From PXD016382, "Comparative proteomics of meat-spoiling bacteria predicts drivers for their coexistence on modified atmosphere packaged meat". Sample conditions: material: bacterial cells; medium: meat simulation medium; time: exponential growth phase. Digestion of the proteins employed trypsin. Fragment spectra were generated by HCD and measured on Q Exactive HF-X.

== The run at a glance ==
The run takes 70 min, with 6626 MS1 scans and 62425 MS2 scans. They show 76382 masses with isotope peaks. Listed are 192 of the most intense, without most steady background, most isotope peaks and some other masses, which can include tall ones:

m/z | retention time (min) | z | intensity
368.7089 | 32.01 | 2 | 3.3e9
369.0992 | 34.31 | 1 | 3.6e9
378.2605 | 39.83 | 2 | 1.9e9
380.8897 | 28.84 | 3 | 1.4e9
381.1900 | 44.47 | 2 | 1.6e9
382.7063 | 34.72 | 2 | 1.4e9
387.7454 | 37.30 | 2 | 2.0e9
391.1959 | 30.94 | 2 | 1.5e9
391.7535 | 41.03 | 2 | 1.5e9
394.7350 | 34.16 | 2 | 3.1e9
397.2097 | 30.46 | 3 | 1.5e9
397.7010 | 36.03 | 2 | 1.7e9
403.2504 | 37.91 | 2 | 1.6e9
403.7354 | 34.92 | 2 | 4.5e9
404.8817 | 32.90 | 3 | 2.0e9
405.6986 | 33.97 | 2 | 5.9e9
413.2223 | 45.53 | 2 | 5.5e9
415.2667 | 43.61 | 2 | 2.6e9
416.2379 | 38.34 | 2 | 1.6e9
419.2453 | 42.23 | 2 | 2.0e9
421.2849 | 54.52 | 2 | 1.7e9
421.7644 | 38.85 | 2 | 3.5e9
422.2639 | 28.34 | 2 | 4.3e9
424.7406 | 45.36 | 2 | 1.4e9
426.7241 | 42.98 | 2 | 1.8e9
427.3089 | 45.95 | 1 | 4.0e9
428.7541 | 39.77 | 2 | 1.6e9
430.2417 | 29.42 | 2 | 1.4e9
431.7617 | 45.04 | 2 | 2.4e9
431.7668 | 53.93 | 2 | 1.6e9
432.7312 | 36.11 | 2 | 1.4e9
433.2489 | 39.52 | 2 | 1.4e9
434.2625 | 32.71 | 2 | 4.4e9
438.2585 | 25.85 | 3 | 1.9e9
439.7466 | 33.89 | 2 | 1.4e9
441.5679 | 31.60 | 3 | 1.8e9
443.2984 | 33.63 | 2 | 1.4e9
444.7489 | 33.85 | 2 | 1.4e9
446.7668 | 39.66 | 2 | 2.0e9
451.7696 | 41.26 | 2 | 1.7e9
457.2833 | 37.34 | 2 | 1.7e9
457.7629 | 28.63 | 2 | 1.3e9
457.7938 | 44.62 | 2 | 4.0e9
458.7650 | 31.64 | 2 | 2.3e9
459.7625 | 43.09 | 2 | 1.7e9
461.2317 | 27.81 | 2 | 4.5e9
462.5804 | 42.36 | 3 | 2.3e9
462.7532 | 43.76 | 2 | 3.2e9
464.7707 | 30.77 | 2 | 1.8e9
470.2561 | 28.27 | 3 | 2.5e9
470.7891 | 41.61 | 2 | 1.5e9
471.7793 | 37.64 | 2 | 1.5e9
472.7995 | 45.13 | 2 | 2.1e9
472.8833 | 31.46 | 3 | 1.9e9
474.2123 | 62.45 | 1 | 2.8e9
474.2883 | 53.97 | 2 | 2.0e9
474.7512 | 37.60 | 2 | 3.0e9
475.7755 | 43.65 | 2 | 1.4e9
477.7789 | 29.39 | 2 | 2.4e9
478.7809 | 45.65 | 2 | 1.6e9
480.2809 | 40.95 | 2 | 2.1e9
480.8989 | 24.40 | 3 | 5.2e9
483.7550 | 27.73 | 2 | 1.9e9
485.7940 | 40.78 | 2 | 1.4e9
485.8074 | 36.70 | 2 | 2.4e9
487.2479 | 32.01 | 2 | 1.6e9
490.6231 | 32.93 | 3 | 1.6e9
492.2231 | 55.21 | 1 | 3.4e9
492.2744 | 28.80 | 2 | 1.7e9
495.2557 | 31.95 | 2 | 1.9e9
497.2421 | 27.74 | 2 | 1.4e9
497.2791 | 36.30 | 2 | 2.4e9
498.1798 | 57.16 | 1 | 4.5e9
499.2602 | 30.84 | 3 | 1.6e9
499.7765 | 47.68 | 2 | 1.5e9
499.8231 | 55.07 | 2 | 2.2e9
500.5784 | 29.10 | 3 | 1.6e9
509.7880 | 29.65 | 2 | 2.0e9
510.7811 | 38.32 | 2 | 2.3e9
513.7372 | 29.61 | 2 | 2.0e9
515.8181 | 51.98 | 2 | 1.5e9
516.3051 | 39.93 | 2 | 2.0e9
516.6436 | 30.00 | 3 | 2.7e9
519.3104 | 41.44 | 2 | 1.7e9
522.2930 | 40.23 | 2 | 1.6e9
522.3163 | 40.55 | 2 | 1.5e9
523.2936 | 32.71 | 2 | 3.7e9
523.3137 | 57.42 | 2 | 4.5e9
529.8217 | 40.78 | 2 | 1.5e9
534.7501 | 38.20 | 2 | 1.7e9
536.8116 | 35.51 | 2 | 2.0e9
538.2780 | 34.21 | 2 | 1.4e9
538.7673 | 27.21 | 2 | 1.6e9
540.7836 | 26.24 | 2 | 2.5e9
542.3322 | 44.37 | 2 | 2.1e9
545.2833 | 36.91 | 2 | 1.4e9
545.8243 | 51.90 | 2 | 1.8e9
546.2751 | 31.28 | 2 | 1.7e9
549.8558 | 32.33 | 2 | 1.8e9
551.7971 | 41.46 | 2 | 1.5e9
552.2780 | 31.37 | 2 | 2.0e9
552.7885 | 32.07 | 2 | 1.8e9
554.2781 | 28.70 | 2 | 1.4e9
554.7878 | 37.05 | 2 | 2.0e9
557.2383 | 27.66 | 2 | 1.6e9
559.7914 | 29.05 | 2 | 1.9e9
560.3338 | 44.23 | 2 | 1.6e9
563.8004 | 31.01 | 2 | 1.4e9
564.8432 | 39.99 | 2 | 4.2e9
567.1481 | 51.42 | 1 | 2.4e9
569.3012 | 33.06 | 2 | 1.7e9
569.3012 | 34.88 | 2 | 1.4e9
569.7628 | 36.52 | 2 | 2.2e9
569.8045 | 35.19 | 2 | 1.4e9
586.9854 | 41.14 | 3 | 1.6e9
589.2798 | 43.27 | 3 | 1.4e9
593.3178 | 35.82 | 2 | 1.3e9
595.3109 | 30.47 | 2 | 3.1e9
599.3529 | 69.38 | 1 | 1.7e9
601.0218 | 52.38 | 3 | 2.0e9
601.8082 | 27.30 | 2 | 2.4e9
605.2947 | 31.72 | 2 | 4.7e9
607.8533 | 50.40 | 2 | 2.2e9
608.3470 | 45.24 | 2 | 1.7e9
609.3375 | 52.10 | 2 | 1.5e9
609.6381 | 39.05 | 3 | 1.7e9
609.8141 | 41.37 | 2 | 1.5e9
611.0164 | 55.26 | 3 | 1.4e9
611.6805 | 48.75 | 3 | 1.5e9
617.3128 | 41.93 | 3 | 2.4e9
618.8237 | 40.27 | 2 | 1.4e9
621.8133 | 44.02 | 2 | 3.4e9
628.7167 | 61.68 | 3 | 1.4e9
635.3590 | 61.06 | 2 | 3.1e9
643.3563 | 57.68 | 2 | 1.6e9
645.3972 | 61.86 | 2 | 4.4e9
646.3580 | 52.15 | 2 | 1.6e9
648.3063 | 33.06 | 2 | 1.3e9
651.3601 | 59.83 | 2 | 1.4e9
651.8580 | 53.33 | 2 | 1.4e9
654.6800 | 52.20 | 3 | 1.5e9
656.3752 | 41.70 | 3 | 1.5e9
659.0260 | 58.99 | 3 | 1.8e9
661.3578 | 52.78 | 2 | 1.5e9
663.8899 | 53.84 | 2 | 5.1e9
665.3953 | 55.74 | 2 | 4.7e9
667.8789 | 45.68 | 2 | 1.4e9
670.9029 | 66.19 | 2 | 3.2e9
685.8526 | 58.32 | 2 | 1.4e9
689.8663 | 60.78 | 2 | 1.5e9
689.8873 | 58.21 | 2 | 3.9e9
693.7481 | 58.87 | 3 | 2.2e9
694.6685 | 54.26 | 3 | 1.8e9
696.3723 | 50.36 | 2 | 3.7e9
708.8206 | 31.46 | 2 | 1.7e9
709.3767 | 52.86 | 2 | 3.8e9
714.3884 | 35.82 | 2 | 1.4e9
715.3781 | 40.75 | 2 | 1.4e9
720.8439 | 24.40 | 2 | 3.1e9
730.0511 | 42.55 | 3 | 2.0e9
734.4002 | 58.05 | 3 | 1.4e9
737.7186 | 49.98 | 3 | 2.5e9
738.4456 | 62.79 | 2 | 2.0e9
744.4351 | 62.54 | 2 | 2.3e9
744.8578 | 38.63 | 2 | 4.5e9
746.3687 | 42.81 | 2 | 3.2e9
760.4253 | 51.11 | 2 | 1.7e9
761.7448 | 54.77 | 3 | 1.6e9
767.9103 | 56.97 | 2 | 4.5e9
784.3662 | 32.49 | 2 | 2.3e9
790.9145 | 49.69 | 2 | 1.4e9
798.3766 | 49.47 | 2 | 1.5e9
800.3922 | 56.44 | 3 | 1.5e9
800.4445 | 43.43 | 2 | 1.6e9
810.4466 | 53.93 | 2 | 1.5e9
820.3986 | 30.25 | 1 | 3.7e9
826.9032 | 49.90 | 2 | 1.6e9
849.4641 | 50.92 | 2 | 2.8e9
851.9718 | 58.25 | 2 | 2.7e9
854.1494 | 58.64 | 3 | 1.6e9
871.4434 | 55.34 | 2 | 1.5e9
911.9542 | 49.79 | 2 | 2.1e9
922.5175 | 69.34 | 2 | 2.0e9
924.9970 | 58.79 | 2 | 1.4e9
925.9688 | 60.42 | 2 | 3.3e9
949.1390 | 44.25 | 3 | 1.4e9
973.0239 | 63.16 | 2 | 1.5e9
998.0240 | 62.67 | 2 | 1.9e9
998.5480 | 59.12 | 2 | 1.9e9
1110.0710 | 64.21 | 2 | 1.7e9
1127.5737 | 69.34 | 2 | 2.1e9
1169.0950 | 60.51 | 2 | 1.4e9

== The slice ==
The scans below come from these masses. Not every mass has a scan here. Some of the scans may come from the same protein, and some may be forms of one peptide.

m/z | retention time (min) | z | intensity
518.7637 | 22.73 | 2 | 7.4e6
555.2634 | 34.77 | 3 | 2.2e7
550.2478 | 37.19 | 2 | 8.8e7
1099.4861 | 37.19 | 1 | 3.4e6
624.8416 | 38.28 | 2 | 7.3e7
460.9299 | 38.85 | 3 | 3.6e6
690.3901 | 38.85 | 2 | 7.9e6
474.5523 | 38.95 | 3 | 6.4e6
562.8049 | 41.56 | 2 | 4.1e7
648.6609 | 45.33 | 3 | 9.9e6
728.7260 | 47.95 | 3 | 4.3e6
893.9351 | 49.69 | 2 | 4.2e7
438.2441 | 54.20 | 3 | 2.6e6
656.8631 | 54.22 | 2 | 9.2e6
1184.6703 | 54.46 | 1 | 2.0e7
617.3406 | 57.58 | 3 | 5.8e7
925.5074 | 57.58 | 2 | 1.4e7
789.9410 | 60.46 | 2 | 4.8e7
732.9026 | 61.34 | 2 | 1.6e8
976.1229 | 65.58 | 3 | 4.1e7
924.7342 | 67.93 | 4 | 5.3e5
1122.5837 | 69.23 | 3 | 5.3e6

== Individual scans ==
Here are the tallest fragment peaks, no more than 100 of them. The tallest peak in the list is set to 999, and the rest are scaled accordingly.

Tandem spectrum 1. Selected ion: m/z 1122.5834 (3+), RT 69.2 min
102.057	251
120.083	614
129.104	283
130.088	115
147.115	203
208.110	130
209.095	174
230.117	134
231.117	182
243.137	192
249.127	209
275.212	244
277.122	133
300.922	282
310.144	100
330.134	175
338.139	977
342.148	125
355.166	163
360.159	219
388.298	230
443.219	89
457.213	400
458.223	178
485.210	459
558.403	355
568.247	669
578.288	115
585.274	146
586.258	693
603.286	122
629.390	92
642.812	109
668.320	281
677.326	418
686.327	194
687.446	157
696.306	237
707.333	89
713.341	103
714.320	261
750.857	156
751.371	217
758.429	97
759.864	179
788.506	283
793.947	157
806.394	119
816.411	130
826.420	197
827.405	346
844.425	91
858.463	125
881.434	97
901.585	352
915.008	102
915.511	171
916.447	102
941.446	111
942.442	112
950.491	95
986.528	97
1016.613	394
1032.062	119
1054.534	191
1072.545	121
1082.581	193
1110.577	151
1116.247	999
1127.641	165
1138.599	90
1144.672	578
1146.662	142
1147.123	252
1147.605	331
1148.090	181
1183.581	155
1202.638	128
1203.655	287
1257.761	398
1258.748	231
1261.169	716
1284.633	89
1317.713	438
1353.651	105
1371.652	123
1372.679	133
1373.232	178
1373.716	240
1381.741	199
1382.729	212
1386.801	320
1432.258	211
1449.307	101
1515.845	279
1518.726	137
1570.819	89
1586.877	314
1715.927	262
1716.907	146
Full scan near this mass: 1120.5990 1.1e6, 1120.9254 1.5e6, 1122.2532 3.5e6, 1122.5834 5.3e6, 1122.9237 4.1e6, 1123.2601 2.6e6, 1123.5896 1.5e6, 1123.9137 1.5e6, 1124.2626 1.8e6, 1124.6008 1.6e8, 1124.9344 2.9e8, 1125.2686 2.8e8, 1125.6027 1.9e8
Top candidate: QPEFTQIDIETSFLEAEEIQDLTEGLLKK via the M+1 peak
Posterior probability: 0.99
Other candidates: n/a
Assignments:
147.12  y1
275.21  y2
388.30  y3
558.40  y5
687.45  y6
788.51  y7
901.59  y8
1016.61  y9
1144.67  y10
1257.76  y11
629.39  y11++
1386.80  y12
1515.85  y13
758.43  y13++
1586.88  y14
793.95  y14++
1715.93  y15
858.46  y15++
915.01  y16++
1032.06  y18++
1082.58  y19++
1147.12  y20++
1203.66  y21++
1261.17  y22++
1317.71  y23++
1381.74  y24++
1432.26  y25++
355.17  b3
603.29  b5
844.43  b7
1072.55  b9
129.10  y1-H2O
130.09  y1-NH3
1127.64  y10-NH3
1138.60  y20-NH3++
1373.23  y24-NH3++
208.11  b2-H2O
209.10  b2-NH3
338.14  b3-NH3
485.21  b4-NH3
585.27  b5-H2O
586.26  b5-NH3
713.34  b6-H2O
714.32  b6-NH3
826.42  b7-H2O
827.41  b7-NH3
941.45  b8-H2O
942.44  b8-NH3
1054.53  b9-H2O
1183.58  b10-H2O
1284.63  b11-H2O
1371.65  b12-H2O
1518.73  b13-H2O
1116.25  precursor-H2O+++
230.12  internal-TQ
231.12  internal-FT-H2O
243.14  internal-IE
249.13  internal-FT
277.12  internal-EF
330.13  internal-EAE
443.22  internal-LEAE
102.06  E immonium
120.08  F immonium
915.51  y16++ isotope

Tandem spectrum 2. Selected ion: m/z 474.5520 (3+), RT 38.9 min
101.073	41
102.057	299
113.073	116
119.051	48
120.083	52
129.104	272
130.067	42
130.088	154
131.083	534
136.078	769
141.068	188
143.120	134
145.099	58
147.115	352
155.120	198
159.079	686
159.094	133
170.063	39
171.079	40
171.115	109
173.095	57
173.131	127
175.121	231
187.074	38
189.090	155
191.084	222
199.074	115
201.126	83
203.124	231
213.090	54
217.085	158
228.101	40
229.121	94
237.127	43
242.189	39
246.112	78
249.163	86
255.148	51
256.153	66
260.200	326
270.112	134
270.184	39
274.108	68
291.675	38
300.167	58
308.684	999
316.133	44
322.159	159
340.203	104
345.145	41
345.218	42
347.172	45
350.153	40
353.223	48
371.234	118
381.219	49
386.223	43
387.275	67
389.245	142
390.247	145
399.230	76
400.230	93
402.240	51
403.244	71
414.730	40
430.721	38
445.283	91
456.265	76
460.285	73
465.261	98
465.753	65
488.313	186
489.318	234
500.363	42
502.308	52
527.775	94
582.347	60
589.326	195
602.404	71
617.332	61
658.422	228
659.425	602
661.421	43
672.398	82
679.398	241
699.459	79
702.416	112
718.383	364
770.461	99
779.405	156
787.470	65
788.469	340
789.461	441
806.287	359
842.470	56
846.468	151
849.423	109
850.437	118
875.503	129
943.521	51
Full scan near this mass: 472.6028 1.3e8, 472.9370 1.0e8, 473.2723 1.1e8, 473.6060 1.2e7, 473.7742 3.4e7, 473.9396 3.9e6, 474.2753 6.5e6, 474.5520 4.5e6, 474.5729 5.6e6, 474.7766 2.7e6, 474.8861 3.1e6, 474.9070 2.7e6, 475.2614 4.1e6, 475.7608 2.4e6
Top candidate: not identified

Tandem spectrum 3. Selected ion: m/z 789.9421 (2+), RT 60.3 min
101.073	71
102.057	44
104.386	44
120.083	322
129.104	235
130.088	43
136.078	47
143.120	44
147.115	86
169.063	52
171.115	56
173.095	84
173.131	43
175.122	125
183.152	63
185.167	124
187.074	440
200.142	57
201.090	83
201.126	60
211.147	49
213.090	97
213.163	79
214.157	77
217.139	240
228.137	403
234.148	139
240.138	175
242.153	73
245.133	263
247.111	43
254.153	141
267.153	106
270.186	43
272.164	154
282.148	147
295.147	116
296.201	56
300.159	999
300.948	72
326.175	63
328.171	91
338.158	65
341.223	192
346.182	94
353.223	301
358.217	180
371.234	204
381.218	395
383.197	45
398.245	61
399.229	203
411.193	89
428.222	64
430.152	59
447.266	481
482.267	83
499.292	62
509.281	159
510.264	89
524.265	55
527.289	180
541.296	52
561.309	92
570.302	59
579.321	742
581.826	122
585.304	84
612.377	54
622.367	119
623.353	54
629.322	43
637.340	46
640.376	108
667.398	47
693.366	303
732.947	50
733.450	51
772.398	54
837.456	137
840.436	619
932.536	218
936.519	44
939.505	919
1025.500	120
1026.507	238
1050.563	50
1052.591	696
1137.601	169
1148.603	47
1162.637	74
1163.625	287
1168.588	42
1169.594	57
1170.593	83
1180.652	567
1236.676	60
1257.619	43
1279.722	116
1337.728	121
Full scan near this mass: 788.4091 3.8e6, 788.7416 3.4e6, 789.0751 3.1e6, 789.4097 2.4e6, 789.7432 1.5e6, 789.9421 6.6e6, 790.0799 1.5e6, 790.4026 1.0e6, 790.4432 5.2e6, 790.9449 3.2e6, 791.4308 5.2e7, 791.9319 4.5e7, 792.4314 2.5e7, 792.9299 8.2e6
Top candidate: EGLVQIVFNPTFSK
Posterior probability: 0.99
Other candidates: n/a
Assignments:
147.12  y1
234.15  y2
381.22  y3
482.27  y4
579.32  y5
693.37  y6
840.44  y7
939.51  y8
1052.59  y9
1180.65  y10
1279.72  y11
187.07  b2
300.16  b3
399.23  b4
527.29  b5
640.38  b6
129.10  y1-H2O
130.09  y1-NH3
561.31  y5-H2O
1162.64  y10-H2O
1163.63  y10-NH3
581.83  y10-H2O++
169.06  b2-H2O
282.15  b3-H2O
509.28  b5-H2O
510.26  b5-NH3
622.37  b6-H2O
623.35  b6-NH3
102.06  a1
272.16  a3
371.23  a4
499.29  a5
612.38  a6
143.12  internal-GL-CO
171.12  internal-GL
185.17  internal-LV-CO
200.14  internal-VQ-CO
213.16  internal-LV
214.16  internal-QI-CO
228.14  internal-VQ
242.15  internal-QI
270.19  internal-GLV
328.17  internal-PTF-H2O
341.22  internal-LVQ
346.18  internal-PTF
398.25  internal-GLVQ
101.07  Q immonium
120.08  F immonium

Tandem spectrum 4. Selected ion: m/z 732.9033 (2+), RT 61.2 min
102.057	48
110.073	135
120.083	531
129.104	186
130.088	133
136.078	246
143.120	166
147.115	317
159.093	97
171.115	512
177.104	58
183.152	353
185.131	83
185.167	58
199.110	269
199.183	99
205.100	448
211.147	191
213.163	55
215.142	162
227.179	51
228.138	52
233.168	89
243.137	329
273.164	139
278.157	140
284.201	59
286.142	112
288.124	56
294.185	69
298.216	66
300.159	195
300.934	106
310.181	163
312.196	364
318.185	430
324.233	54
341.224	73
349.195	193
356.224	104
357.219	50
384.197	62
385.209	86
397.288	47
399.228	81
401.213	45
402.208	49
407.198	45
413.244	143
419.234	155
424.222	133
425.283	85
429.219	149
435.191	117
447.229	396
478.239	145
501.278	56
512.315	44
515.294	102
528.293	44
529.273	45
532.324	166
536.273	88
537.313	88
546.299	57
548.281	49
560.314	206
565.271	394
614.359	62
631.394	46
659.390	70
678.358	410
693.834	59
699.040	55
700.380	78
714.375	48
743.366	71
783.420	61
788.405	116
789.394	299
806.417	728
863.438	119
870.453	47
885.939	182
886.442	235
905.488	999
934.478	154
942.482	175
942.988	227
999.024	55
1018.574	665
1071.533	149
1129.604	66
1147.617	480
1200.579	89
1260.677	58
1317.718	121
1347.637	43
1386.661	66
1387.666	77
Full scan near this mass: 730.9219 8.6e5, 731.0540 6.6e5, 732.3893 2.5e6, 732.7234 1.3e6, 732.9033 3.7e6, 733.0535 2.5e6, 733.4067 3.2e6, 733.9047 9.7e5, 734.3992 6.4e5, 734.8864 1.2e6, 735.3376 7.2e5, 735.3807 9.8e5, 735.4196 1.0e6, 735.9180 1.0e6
Top candidate: FGLELVQLSEAMK
Posterior probability: 0.99
Other candidates: n/a
Assignments:
147.12  y1
278.16  y2
349.20  y3
478.24  y4
565.27  y5
678.36  y6
806.42  y7
905.49  y8
1018.57  y9
1147.62  y10
1317.72  y12
205.10  b2
318.19  b3
447.23  b4
560.31  b5
659.39  b6
129.10  y1-H2O
130.09  y1-NH3
788.41  y7-H2O
789.39  y7-NH3
501.28  y9-NH3++
1129.60  y10-H2O
429.22  b4-H2O
177.10  a2
419.23  a4
532.32  a5
631.39  a6
143.12  internal-GL-CO
171.12  internal-GL
185.17  internal-LV-CO
213.16  internal-LV
215.14  internal-LE-CO
228.14  internal-VQ
243.14  internal-LE
288.12  internal-SEA
300.16  internal-GLE
341.22  internal-LVQ
356.22  internal-LEL
413.24  internal-GLEL
102.06  E immonium
120.08  F immonium
Apparently also in the isolation window: TPILGLDVWEHAYYLNYK [z=3] - b2 199.11, y2 310.18, b3 312.20, y3 424.22, b4 425.28, y4 537.31, y5 700.38, y6 863.44, y7 934.48, y8 1071.53, y9 1200.58, y10 1386.66

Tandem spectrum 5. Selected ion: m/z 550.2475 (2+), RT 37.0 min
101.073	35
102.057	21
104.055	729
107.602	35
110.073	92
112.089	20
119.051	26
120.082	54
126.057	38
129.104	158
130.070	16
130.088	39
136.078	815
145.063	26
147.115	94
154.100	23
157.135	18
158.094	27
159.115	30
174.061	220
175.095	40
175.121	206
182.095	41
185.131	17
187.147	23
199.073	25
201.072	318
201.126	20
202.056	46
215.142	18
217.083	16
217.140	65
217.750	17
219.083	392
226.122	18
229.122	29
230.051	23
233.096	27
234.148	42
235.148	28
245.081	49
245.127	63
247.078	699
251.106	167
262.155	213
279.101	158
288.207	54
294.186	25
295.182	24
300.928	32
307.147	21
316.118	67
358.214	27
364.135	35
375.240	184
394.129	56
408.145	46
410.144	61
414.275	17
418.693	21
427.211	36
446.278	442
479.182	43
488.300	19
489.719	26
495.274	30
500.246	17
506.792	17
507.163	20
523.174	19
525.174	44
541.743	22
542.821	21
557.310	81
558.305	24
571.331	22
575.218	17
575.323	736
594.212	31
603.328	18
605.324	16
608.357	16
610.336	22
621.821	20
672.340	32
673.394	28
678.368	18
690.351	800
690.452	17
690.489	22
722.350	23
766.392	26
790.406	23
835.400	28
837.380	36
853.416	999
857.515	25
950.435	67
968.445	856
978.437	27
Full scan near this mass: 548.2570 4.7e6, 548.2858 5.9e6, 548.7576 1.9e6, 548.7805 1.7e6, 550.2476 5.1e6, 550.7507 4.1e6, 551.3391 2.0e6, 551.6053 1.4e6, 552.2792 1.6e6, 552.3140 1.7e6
Top candidate: MDYDEAISR
Posterior probability: 0.99
Other candidates: n/a
Assignments:
175.12  y1
262.16  y2
375.24  y3
446.28  y4
575.32  y5
690.35  y6
853.42  y7
427.21  y7++
968.45  y8
247.08  b2
410.14  b3
525.17  b4
158.09  y1-NH3
245.13  y2-NH3
358.21  y3-NH3
557.31  y5-H2O
672.34  y6-H2O
835.40  y7-H2O
950.44  y8-H2O
507.16  b4-H2O
219.08  a2
157.14  internal-AI-CO
185.13  internal-AI
201.13  internal-IS
217.08  internal-DE-CO
245.08  internal-DE
251.11  internal-DY-CO
279.10  internal-DY
316.12  internal-DEA
394.13  internal-DYD
408.15  internal-YDE
479.18  internal-YDEA
523.17  internal-DYDE
102.06  E immonium
104.06  M immonium
112.09  R-NH3 immonium
136.08  Y immonium

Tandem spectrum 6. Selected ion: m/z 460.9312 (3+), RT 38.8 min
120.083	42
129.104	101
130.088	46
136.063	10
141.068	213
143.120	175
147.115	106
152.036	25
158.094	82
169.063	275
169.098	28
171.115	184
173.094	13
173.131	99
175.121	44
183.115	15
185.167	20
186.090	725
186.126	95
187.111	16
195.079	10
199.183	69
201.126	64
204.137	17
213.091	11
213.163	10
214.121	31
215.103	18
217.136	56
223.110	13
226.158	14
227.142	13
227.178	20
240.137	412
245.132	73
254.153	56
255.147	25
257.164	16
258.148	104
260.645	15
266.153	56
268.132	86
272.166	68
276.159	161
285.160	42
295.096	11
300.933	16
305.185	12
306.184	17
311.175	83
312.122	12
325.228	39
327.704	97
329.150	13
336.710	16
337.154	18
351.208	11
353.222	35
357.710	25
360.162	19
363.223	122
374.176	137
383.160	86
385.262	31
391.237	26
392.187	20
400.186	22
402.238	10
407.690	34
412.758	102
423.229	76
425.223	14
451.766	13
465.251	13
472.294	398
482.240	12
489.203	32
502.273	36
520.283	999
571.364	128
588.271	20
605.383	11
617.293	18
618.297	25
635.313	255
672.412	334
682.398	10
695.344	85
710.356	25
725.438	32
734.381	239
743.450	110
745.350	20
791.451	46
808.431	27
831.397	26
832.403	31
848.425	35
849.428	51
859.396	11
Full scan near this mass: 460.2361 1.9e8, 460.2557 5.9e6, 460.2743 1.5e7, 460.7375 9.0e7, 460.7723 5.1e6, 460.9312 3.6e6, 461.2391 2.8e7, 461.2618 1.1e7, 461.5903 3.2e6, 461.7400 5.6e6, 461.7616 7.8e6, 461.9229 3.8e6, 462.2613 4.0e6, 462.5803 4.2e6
Top candidate: VRSEYVIEVTGK via the M+1 peak
Posterior probability: 0.70
Other candidates: n/a
Assignments:
147.12  y1
204.14  y2
305.19  y3
129.10  y1-H2O
130.09  y1-NH3
186.13  y2-H2O
187.11  y2-NH3
258.15  y5-H2O++
120.08  b2-NH3++
618.30  b5-NH3

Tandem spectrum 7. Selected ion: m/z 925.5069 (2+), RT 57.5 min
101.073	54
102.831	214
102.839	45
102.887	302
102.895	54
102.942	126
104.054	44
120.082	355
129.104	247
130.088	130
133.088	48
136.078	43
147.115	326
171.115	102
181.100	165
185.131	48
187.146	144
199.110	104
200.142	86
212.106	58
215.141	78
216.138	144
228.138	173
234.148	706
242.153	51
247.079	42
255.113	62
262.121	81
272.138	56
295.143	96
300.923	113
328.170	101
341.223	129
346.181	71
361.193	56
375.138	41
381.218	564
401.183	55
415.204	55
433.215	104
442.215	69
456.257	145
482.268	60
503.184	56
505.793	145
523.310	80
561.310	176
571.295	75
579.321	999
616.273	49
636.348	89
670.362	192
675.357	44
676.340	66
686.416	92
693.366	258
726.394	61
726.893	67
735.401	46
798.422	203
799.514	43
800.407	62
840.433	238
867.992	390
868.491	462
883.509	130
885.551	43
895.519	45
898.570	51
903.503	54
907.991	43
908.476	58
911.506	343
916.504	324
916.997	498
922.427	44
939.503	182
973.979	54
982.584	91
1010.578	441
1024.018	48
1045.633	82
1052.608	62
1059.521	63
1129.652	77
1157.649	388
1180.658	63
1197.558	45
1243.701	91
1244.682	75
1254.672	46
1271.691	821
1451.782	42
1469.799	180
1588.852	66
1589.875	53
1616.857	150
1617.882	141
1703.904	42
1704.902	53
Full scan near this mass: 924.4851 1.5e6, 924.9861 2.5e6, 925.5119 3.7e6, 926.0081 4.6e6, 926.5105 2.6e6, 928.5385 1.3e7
Against scan 3, the neutral mass is about 271.13 Da heavier. The peaks in common include that scan's y2, y3, y4, y5, y6, y7, y8 and y10. Shifted by that mass: that scan's b3 to 571.30 (b5 here), b4 to 670.36 (b6 here), b5 to 798.42 (b7 here), b6 to 911.51 (b8 here).
Top candidate: DREGLVQIVFNPTFSK
Posterior probability: 0.99
Other candidates: n/a
Assignments:
147.12  y1
234.15  y2
381.22  y3
482.27  y4
579.32  y5
693.37  y6
840.43  y7
939.50  y8
1180.66  y10
867.99  y15++
272.14  b2
401.18  b3
571.30  b5
670.36  b6
798.42  b7
911.51  b8
456.26  b8++
1010.58  b9
505.79  b9++
1157.65  b10
1271.69  b11
636.35  b11++
1469.80  b13
735.40  b13++
1616.86  b14
1703.90  b15
129.10  y1-H2O
130.09  y1-NH3
216.14  y2-H2O
561.31  y5-H2O
675.36  y6-H2O
676.34  y6-NH3
255.11  b2-NH3
1254.67  b11-NH3
1451.78  b13-H2O
726.39  b13-H2O++
726.89  b13-NH3++
883.51  a8
982.58  a9
1129.65  a10
1243.70  a11
916.50  precursor-H2O++
917.00  precursor-NH3++
171.12  internal-GL
181.10  internal-PT-H2O
199.11  internal-PT
200.14  internal-VQ-CO
212.11  internal-NP
228.14  internal-VQ
242.15  internal-QI
262.12  internal-FN
328.17  internal-PTF-H2O
341.22  internal-LVQ
346.18  internal-PTF
361.19  internal-VFN
433.22  internal-PTFS
101.07  Q immonium
120.08  F immonium
868.49  y15++ isotope
1704.90  b15 isotope

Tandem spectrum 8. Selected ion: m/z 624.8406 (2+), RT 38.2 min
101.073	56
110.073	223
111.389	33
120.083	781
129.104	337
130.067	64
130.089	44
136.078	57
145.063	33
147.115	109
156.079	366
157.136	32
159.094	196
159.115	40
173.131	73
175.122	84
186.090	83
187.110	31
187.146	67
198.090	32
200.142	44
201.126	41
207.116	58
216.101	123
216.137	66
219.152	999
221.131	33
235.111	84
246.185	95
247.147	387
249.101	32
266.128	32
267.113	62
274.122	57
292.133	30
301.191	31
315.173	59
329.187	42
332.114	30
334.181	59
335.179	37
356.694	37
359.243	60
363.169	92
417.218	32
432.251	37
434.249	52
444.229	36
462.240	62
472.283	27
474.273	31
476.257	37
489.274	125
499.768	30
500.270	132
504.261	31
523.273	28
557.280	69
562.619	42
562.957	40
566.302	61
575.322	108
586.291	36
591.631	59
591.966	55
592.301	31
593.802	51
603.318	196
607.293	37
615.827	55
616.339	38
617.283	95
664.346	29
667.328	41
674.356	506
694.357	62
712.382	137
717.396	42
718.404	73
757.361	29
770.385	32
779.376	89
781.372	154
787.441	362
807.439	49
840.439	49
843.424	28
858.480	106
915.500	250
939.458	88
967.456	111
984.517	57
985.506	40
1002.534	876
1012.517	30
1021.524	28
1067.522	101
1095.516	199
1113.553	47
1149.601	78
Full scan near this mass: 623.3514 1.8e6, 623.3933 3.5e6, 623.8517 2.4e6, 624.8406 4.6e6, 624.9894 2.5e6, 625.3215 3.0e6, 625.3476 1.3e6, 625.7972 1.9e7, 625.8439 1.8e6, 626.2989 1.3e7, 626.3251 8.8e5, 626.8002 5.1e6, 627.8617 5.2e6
Top candidate: VFSGAIANGGEVK
Posterior probability: 0.99
Other candidates: n/a
Assignments:
147.12  y1
246.19  y2
432.25  y4
489.27  y5
603.32  y6
674.36  y7
787.44  y8
858.48  y9
915.50  y10
1002.53  y11
1149.60  y12
247.15  b2
334.18  b3
462.24  b5
575.32  b6
129.10  y1-H2O
130.09  y1-NH3
586.29  y6-NH3
984.52  y11-H2O
985.51  y11-NH3
566.30  y12-H2O++
444.23  b5-H2O
219.15  a2
145.06  internal-SG
186.09  internal-AN
198.09  internal-SGA-H2O
207.12  internal-FS-CO
216.10  internal-SGA
235.11  internal-FS
274.12  internal-FSG-H2O
292.13  internal-FSG
329.19  internal-SGAI
363.17  internal-FSGA
120.08  F immonium
Apparently also in the isolation window: VSKDDTLSWQHTDAIR [z=3] - y1 175.12, b2 187.11, y3 359.24, y4 474.27, y6 712.38, y7 840.44, y9 1113.55

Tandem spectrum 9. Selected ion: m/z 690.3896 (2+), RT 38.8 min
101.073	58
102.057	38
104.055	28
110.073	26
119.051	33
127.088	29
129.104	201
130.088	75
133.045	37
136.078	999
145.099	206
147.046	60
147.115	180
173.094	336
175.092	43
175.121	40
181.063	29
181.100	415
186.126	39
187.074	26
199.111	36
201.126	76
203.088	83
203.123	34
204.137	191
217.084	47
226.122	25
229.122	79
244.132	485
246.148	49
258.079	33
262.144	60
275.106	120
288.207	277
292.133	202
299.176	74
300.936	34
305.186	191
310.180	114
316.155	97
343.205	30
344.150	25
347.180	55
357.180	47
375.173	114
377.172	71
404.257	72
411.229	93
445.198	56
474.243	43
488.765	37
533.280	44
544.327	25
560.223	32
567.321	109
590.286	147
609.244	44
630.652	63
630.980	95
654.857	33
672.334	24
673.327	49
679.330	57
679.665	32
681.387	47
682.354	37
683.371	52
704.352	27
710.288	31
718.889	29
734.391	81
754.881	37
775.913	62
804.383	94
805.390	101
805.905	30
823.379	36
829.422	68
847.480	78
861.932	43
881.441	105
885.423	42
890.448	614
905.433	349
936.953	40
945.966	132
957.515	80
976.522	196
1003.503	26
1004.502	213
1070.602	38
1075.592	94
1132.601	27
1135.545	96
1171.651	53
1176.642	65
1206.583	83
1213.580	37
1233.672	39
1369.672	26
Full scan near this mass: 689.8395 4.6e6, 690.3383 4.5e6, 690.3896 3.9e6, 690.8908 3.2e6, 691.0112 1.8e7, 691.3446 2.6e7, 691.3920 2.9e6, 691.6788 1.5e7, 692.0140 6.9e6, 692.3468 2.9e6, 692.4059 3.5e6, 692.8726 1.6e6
Top candidate: VRSEYVIEVTGK
Posterior probability: 0.98
Other candidates: n/a
Assignments:
147.12  y1
204.14  y2
305.19  y3
404.26  y4
734.39  b6
847.48  b7
976.52  b8
488.77  b8++
1075.59  b9
1176.64  b10
1233.67  b11
129.10  y1-H2O
130.09  y1-NH3
186.13  y2-H2O
681.39  precursor-H2O++
102.06  E immonium
136.08  Y immonium
Apparently also in the isolation window: YQGGDNAGHTIKFDGVTYK [z=3] - b2 292.13, y2 310.18, y3 411.23, y5 567.32, y6 682.35, y7 829.42, y8 957.52, y9 1070.60, y10 1171.65

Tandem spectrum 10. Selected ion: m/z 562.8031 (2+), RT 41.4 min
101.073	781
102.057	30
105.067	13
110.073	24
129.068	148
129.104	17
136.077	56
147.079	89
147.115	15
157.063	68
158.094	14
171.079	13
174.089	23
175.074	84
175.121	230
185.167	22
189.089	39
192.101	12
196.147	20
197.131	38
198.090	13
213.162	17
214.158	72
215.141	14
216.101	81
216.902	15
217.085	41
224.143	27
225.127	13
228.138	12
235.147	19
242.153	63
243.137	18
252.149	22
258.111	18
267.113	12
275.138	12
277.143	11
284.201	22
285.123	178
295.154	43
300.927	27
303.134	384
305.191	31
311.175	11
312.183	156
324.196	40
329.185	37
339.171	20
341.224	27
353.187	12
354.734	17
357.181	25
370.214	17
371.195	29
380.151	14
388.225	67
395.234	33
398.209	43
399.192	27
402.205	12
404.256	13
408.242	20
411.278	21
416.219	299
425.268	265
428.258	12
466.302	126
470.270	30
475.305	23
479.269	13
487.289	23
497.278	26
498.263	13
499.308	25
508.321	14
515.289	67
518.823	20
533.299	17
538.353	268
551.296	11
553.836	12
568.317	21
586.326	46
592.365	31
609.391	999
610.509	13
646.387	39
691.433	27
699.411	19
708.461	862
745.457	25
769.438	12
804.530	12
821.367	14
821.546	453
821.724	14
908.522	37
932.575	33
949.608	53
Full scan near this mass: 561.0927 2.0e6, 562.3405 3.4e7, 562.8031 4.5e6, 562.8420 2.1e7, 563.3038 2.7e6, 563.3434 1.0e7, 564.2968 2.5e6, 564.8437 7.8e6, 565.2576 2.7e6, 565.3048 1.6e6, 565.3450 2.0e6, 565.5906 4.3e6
Top candidate: SEYVIEVTGK
Posterior probability: 0.90
Other candidates: n/a
Assignments:
147.12  y1
404.26  y4
533.30  y5
646.39  y6
745.46  y7
908.52  y8
217.09  b2
380.15  b3
129.10  y1-H2O
515.29  y5-H2O
189.09  a2
102.06  E immonium
136.08  Y immonium
Apparently also in the isolation window: SSQLVAIIHR [z=2] - b2 175.07, y1 175.12, b3 303.13, y2 312.18, b4 416.22, y3 425.27, y4 538.35, b6 586.33, y5 609.39, b7 699.41, y6 708.46, y7 821.55, y8 949.61

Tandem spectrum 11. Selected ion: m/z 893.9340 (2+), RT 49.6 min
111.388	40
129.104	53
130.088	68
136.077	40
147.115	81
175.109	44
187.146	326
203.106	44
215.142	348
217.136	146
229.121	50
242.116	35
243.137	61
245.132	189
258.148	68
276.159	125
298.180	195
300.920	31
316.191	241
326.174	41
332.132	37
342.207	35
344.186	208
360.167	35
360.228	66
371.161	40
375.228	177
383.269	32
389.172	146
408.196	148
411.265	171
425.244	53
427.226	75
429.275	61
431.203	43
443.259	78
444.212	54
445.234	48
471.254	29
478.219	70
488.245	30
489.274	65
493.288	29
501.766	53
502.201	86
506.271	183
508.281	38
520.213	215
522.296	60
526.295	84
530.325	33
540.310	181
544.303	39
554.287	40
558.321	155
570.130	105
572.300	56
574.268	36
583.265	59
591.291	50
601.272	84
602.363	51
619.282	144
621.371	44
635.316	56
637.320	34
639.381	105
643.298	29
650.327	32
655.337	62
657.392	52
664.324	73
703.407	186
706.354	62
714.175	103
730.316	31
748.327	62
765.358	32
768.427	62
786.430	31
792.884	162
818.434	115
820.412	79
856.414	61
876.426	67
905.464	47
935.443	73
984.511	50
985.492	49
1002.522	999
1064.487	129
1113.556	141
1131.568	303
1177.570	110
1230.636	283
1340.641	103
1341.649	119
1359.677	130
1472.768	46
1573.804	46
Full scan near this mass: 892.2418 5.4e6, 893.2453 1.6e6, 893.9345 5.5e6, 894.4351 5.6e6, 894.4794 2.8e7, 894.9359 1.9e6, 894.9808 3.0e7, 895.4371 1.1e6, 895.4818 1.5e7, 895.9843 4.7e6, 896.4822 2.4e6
Top candidate: TTPFYIEDGVSVSDEK
Posterior probability: 0.90
Other candidates: n/a
Assignments:
147.12  y1
276.16  y2
478.22  y4
664.32  y6
820.41  y8
935.44  y9
1064.49  y10
1177.57  y11
1340.64  y12
792.88  y14++
203.11  b2
129.10  y1-H2O
130.09  y1-NH3
258.15  y2-H2O
175.11  a2
136.08  Y immonium
1341.65  y12 isotope

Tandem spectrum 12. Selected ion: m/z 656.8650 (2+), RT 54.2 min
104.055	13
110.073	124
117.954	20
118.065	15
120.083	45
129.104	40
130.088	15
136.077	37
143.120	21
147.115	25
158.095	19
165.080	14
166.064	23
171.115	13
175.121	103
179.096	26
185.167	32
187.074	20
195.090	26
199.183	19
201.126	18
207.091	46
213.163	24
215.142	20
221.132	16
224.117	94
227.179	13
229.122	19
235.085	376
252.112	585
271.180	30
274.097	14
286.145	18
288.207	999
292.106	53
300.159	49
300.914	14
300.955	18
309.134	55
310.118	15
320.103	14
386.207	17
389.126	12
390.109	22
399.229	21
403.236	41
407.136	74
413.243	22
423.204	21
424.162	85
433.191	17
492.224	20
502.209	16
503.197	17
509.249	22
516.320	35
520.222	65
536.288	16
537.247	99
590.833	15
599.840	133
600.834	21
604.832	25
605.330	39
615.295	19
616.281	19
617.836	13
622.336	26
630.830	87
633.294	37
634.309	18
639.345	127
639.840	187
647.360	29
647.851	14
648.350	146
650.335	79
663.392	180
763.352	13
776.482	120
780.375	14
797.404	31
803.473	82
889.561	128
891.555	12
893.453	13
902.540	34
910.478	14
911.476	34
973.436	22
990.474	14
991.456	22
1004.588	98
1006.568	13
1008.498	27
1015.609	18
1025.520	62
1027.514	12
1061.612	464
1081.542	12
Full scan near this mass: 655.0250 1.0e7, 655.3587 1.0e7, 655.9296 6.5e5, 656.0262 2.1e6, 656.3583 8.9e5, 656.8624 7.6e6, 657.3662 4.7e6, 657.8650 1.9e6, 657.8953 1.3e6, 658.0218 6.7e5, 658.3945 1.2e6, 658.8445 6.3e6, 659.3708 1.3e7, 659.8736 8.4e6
Top candidate: NHGDLIFIDLR
Posterior probability: 0.99
Other candidates: n/a
Assignments:
175.12  y1
288.21  y2
403.24  y3
516.32  y4
663.39  y5
776.48  y6
889.56  y7
1004.59  y8
1061.61  y9
599.84  y10++
252.11  b2
309.13  b3
424.16  b4
537.25  b5
650.34  b6
797.40  b7
1025.52  b9
158.10  y1-NH3
271.18  y2-NH3
386.21  y3-NH3
590.83  y10-H2O++
235.09  b2-NH3
292.11  b3-NH3
407.14  b4-NH3
520.22  b5-NH3
780.38  b7-NH3
1008.50  b9-NH3
224.12  a2
509.25  a5
622.34  a6
647.85  precursor-H2O++
648.35  precursor-NH3++
195.09  internal-HG
199.18  internal-LI-CO
201.13  internal-DL-CO
227.18  internal-LI
229.12  internal-DL
286.15  internal-GDL
310.12  internal-HGD
399.23  internal-GDLI
423.20  internal-HGDL
110.07  H immonium
120.08  F immonium

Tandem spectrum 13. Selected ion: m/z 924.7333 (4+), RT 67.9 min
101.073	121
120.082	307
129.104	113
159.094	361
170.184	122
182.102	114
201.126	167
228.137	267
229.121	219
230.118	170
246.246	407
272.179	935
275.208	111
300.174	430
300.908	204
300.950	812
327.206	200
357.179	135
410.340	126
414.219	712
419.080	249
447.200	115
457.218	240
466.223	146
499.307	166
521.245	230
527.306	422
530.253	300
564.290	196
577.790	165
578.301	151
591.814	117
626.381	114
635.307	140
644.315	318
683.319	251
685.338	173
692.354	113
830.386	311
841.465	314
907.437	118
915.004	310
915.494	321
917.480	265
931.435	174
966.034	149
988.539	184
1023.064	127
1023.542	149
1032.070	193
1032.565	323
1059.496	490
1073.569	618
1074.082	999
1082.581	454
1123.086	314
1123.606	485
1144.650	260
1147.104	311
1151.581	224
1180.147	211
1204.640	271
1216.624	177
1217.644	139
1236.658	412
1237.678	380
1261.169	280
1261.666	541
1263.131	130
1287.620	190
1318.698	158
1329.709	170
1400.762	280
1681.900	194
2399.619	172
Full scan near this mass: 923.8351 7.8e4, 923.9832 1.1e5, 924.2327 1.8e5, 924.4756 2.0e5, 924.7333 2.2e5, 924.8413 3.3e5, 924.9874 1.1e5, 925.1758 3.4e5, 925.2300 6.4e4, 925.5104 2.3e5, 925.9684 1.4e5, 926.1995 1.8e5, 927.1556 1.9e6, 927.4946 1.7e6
Top candidate: GDRQPEFTQIDIETSFLEAEEIQDLTEGLLKK via the M+3 peak
Posterior probability: 0.90
Other candidates: n/a
Assignments:
275.21  y2
1144.65  y10
915.00  y16++
988.54  y17++
1032.07  y18++
1082.58  y19++
1147.10  y20++
1261.17  y22++
457.22  b4
683.32  b6
830.39  b7
931.44  b8
466.22  b8++
1059.50  b9
530.25  b9++
1287.62  b11
644.32  b11++
129.10  y1-H2O
1023.06  y18-H2O++
1023.54  y18-NH3++
1073.57  y19-H2O++
1074.08  y19-NH3++
521.25  b9-H2O++
577.79  b10-H2O++
635.31  b11-H2O++
357.18  internal-QID
101.07  Q immonium
120.08  F immonium
1032.57  y18++ isotope
1261.67  y22++ isotope

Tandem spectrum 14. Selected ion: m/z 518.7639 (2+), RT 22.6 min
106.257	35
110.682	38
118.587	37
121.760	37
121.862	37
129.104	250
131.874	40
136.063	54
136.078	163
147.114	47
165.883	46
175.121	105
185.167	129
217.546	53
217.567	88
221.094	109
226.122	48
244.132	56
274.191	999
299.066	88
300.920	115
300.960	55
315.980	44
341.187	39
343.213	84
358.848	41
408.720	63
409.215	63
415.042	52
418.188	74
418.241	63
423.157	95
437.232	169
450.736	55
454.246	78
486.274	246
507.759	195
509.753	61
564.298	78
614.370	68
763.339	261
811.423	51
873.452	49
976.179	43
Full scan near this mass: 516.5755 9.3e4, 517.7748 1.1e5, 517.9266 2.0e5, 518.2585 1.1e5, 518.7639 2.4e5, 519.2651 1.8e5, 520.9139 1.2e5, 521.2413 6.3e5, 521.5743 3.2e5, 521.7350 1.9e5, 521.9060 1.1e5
Top candidate: YGSDKPDVR
Posterior probability: 0.99
Other candidates: n/a
Assignments:
175.12  y1
274.19  y2
486.27  y4
614.37  y5
408.72  y7++
873.45  y8
437.23  y8++
221.09  b2
423.16  b4
763.34  b7
509.75  precursor-H2O++
244.13  internal-DK
341.19  internal-DKP
136.08  Y immonium

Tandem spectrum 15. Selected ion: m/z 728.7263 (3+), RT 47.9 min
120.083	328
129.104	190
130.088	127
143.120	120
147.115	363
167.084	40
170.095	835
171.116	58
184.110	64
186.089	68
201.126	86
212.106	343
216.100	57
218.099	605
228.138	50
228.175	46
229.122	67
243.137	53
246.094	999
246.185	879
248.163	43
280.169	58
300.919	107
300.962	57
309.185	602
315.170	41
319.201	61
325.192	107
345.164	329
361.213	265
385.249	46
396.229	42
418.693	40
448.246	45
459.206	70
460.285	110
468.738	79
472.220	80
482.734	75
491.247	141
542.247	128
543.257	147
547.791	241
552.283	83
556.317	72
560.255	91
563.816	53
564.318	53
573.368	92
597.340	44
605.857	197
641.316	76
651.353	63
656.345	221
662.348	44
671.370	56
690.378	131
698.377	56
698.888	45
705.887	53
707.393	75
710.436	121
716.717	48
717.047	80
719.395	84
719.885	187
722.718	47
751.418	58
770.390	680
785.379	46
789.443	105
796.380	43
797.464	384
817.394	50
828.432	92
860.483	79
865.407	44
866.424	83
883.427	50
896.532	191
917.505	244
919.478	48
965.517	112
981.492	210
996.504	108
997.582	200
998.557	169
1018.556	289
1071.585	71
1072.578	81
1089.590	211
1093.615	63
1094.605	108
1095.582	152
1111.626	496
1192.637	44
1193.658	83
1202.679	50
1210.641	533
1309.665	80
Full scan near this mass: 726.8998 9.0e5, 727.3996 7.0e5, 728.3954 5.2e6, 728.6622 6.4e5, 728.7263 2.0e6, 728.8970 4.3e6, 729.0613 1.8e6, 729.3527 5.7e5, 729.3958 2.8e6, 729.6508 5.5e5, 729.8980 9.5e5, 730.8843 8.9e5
Top candidate: READAINPNLATGAVELEATK via the M+1 peak
Posterior probability: 0.99
Other candidates: n/a
Assignments:
147.12  y1
248.16  y2
319.20  y3
448.25  y4
690.38  y6
789.44  y7
860.48  y8
917.51  y9
1018.56  y10
1089.59  y11
1202.68  y12
707.39  y14++
472.22  b4
543.26  b5
656.35  b6
770.39  b7
981.49  b9
491.25  b9++
547.79  b10++
662.35  b13++
129.10  y1-H2O
130.09  y1-NH3
1071.59  y11-H2O
1072.58  y11-NH3
170.10  b3-H2O++
482.73  b9-NH3++
722.72  precursor-NH3+++
228.14  internal-GAV
325.19  internal-INP
396.23  internal-AINP

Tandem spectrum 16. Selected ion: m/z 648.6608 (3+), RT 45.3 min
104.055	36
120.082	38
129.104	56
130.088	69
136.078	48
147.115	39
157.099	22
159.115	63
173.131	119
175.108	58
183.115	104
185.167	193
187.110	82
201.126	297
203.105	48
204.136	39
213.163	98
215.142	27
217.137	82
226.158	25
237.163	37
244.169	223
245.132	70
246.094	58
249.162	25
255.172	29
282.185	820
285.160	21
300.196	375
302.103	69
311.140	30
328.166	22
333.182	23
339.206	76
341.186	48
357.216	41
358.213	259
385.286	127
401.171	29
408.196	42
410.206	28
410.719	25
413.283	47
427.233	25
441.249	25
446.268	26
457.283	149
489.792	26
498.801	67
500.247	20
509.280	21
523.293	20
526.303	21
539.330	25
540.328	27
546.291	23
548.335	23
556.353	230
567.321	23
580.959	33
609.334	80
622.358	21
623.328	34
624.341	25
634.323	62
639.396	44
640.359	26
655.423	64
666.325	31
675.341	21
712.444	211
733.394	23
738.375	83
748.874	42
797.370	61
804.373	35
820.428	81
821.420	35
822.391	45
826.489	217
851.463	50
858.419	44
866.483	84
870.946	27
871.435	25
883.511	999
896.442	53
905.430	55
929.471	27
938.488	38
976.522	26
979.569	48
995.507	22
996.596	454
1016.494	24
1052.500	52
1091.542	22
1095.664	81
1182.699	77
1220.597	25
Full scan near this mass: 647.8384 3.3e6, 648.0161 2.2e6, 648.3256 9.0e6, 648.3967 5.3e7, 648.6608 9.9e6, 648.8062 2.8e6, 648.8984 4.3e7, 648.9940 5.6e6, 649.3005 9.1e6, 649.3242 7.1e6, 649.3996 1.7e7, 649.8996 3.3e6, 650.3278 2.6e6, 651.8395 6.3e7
Top candidate: TTPFYIEDGVSVSDEKR via the M+1 peak
Posterior probability: 0.90
Other candidates: n/a
Assignments:
634.32  y5
733.39  y6
820.43  y7
410.72  y7++
976.52  y9
1091.54  y10
1220.60  y11
748.87  y13++
870.95  y15++
580.96  y15+++
203.11  b2
175.11  a2
120.08  F immonium
136.08  Y immonium

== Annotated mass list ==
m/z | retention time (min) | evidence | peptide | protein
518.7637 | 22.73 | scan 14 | YGSDKPDVR | aspS
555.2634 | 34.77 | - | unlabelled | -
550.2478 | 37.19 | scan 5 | MDYDEAISR | aspS
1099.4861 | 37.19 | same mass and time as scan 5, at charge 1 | MDYDEAISR | aspS
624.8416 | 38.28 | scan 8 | VFSGAIANGGEVK | aspS
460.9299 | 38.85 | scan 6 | VRSEYVIEVTGK via the M+1 peak (uncertain) | aspS, if the peptide is right
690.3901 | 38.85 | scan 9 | VRSEYVIEVTGK | aspS
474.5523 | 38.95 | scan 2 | unlabelled | -
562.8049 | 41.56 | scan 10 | SEYVIEVTGK | aspS
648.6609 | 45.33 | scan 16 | TTPFYIEDGVSVSDEKR via the M+1 peak | aspS
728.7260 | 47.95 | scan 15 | READAINPNLATGAVELEATK via the M+1 peak | aspS
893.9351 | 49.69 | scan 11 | TTPFYIEDGVSVSDEK | aspS
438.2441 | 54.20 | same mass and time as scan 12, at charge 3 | NHGDLIFIDLR | aspS
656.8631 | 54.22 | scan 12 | NHGDLIFIDLR | aspS
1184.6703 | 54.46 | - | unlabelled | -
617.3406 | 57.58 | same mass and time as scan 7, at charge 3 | DREGLVQIVFNPTFSK | aspS
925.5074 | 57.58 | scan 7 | DREGLVQIVFNPTFSK | aspS
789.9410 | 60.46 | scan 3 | EGLVQIVFNPTFSK | aspS
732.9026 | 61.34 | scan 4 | FGLELVQLSEAMK | aspS
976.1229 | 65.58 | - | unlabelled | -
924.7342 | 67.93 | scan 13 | GDRQPEFTQIDIETSFLEAEEIQDLTEGLLKK via the M+3 peak | aspS
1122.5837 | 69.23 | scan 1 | QPEFTQIDIETSFLEAEEIQDLTEGLLKK via the M+1 peak | aspS

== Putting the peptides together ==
- Scans 1, 3, 4, 5, 7, 8, 9, 10, 11, 12, 13, 14, 15 and 16: 14 peptides of Aspartate--tRNA(Asp/Asn) ligase (aspS, A0AAW9K0X2). These scans cover residues 31-57, 66-77, 81-101, 110-126, 228-259, 276-306 and 312-324 of its 594 residues. Scan 6 may belong here too.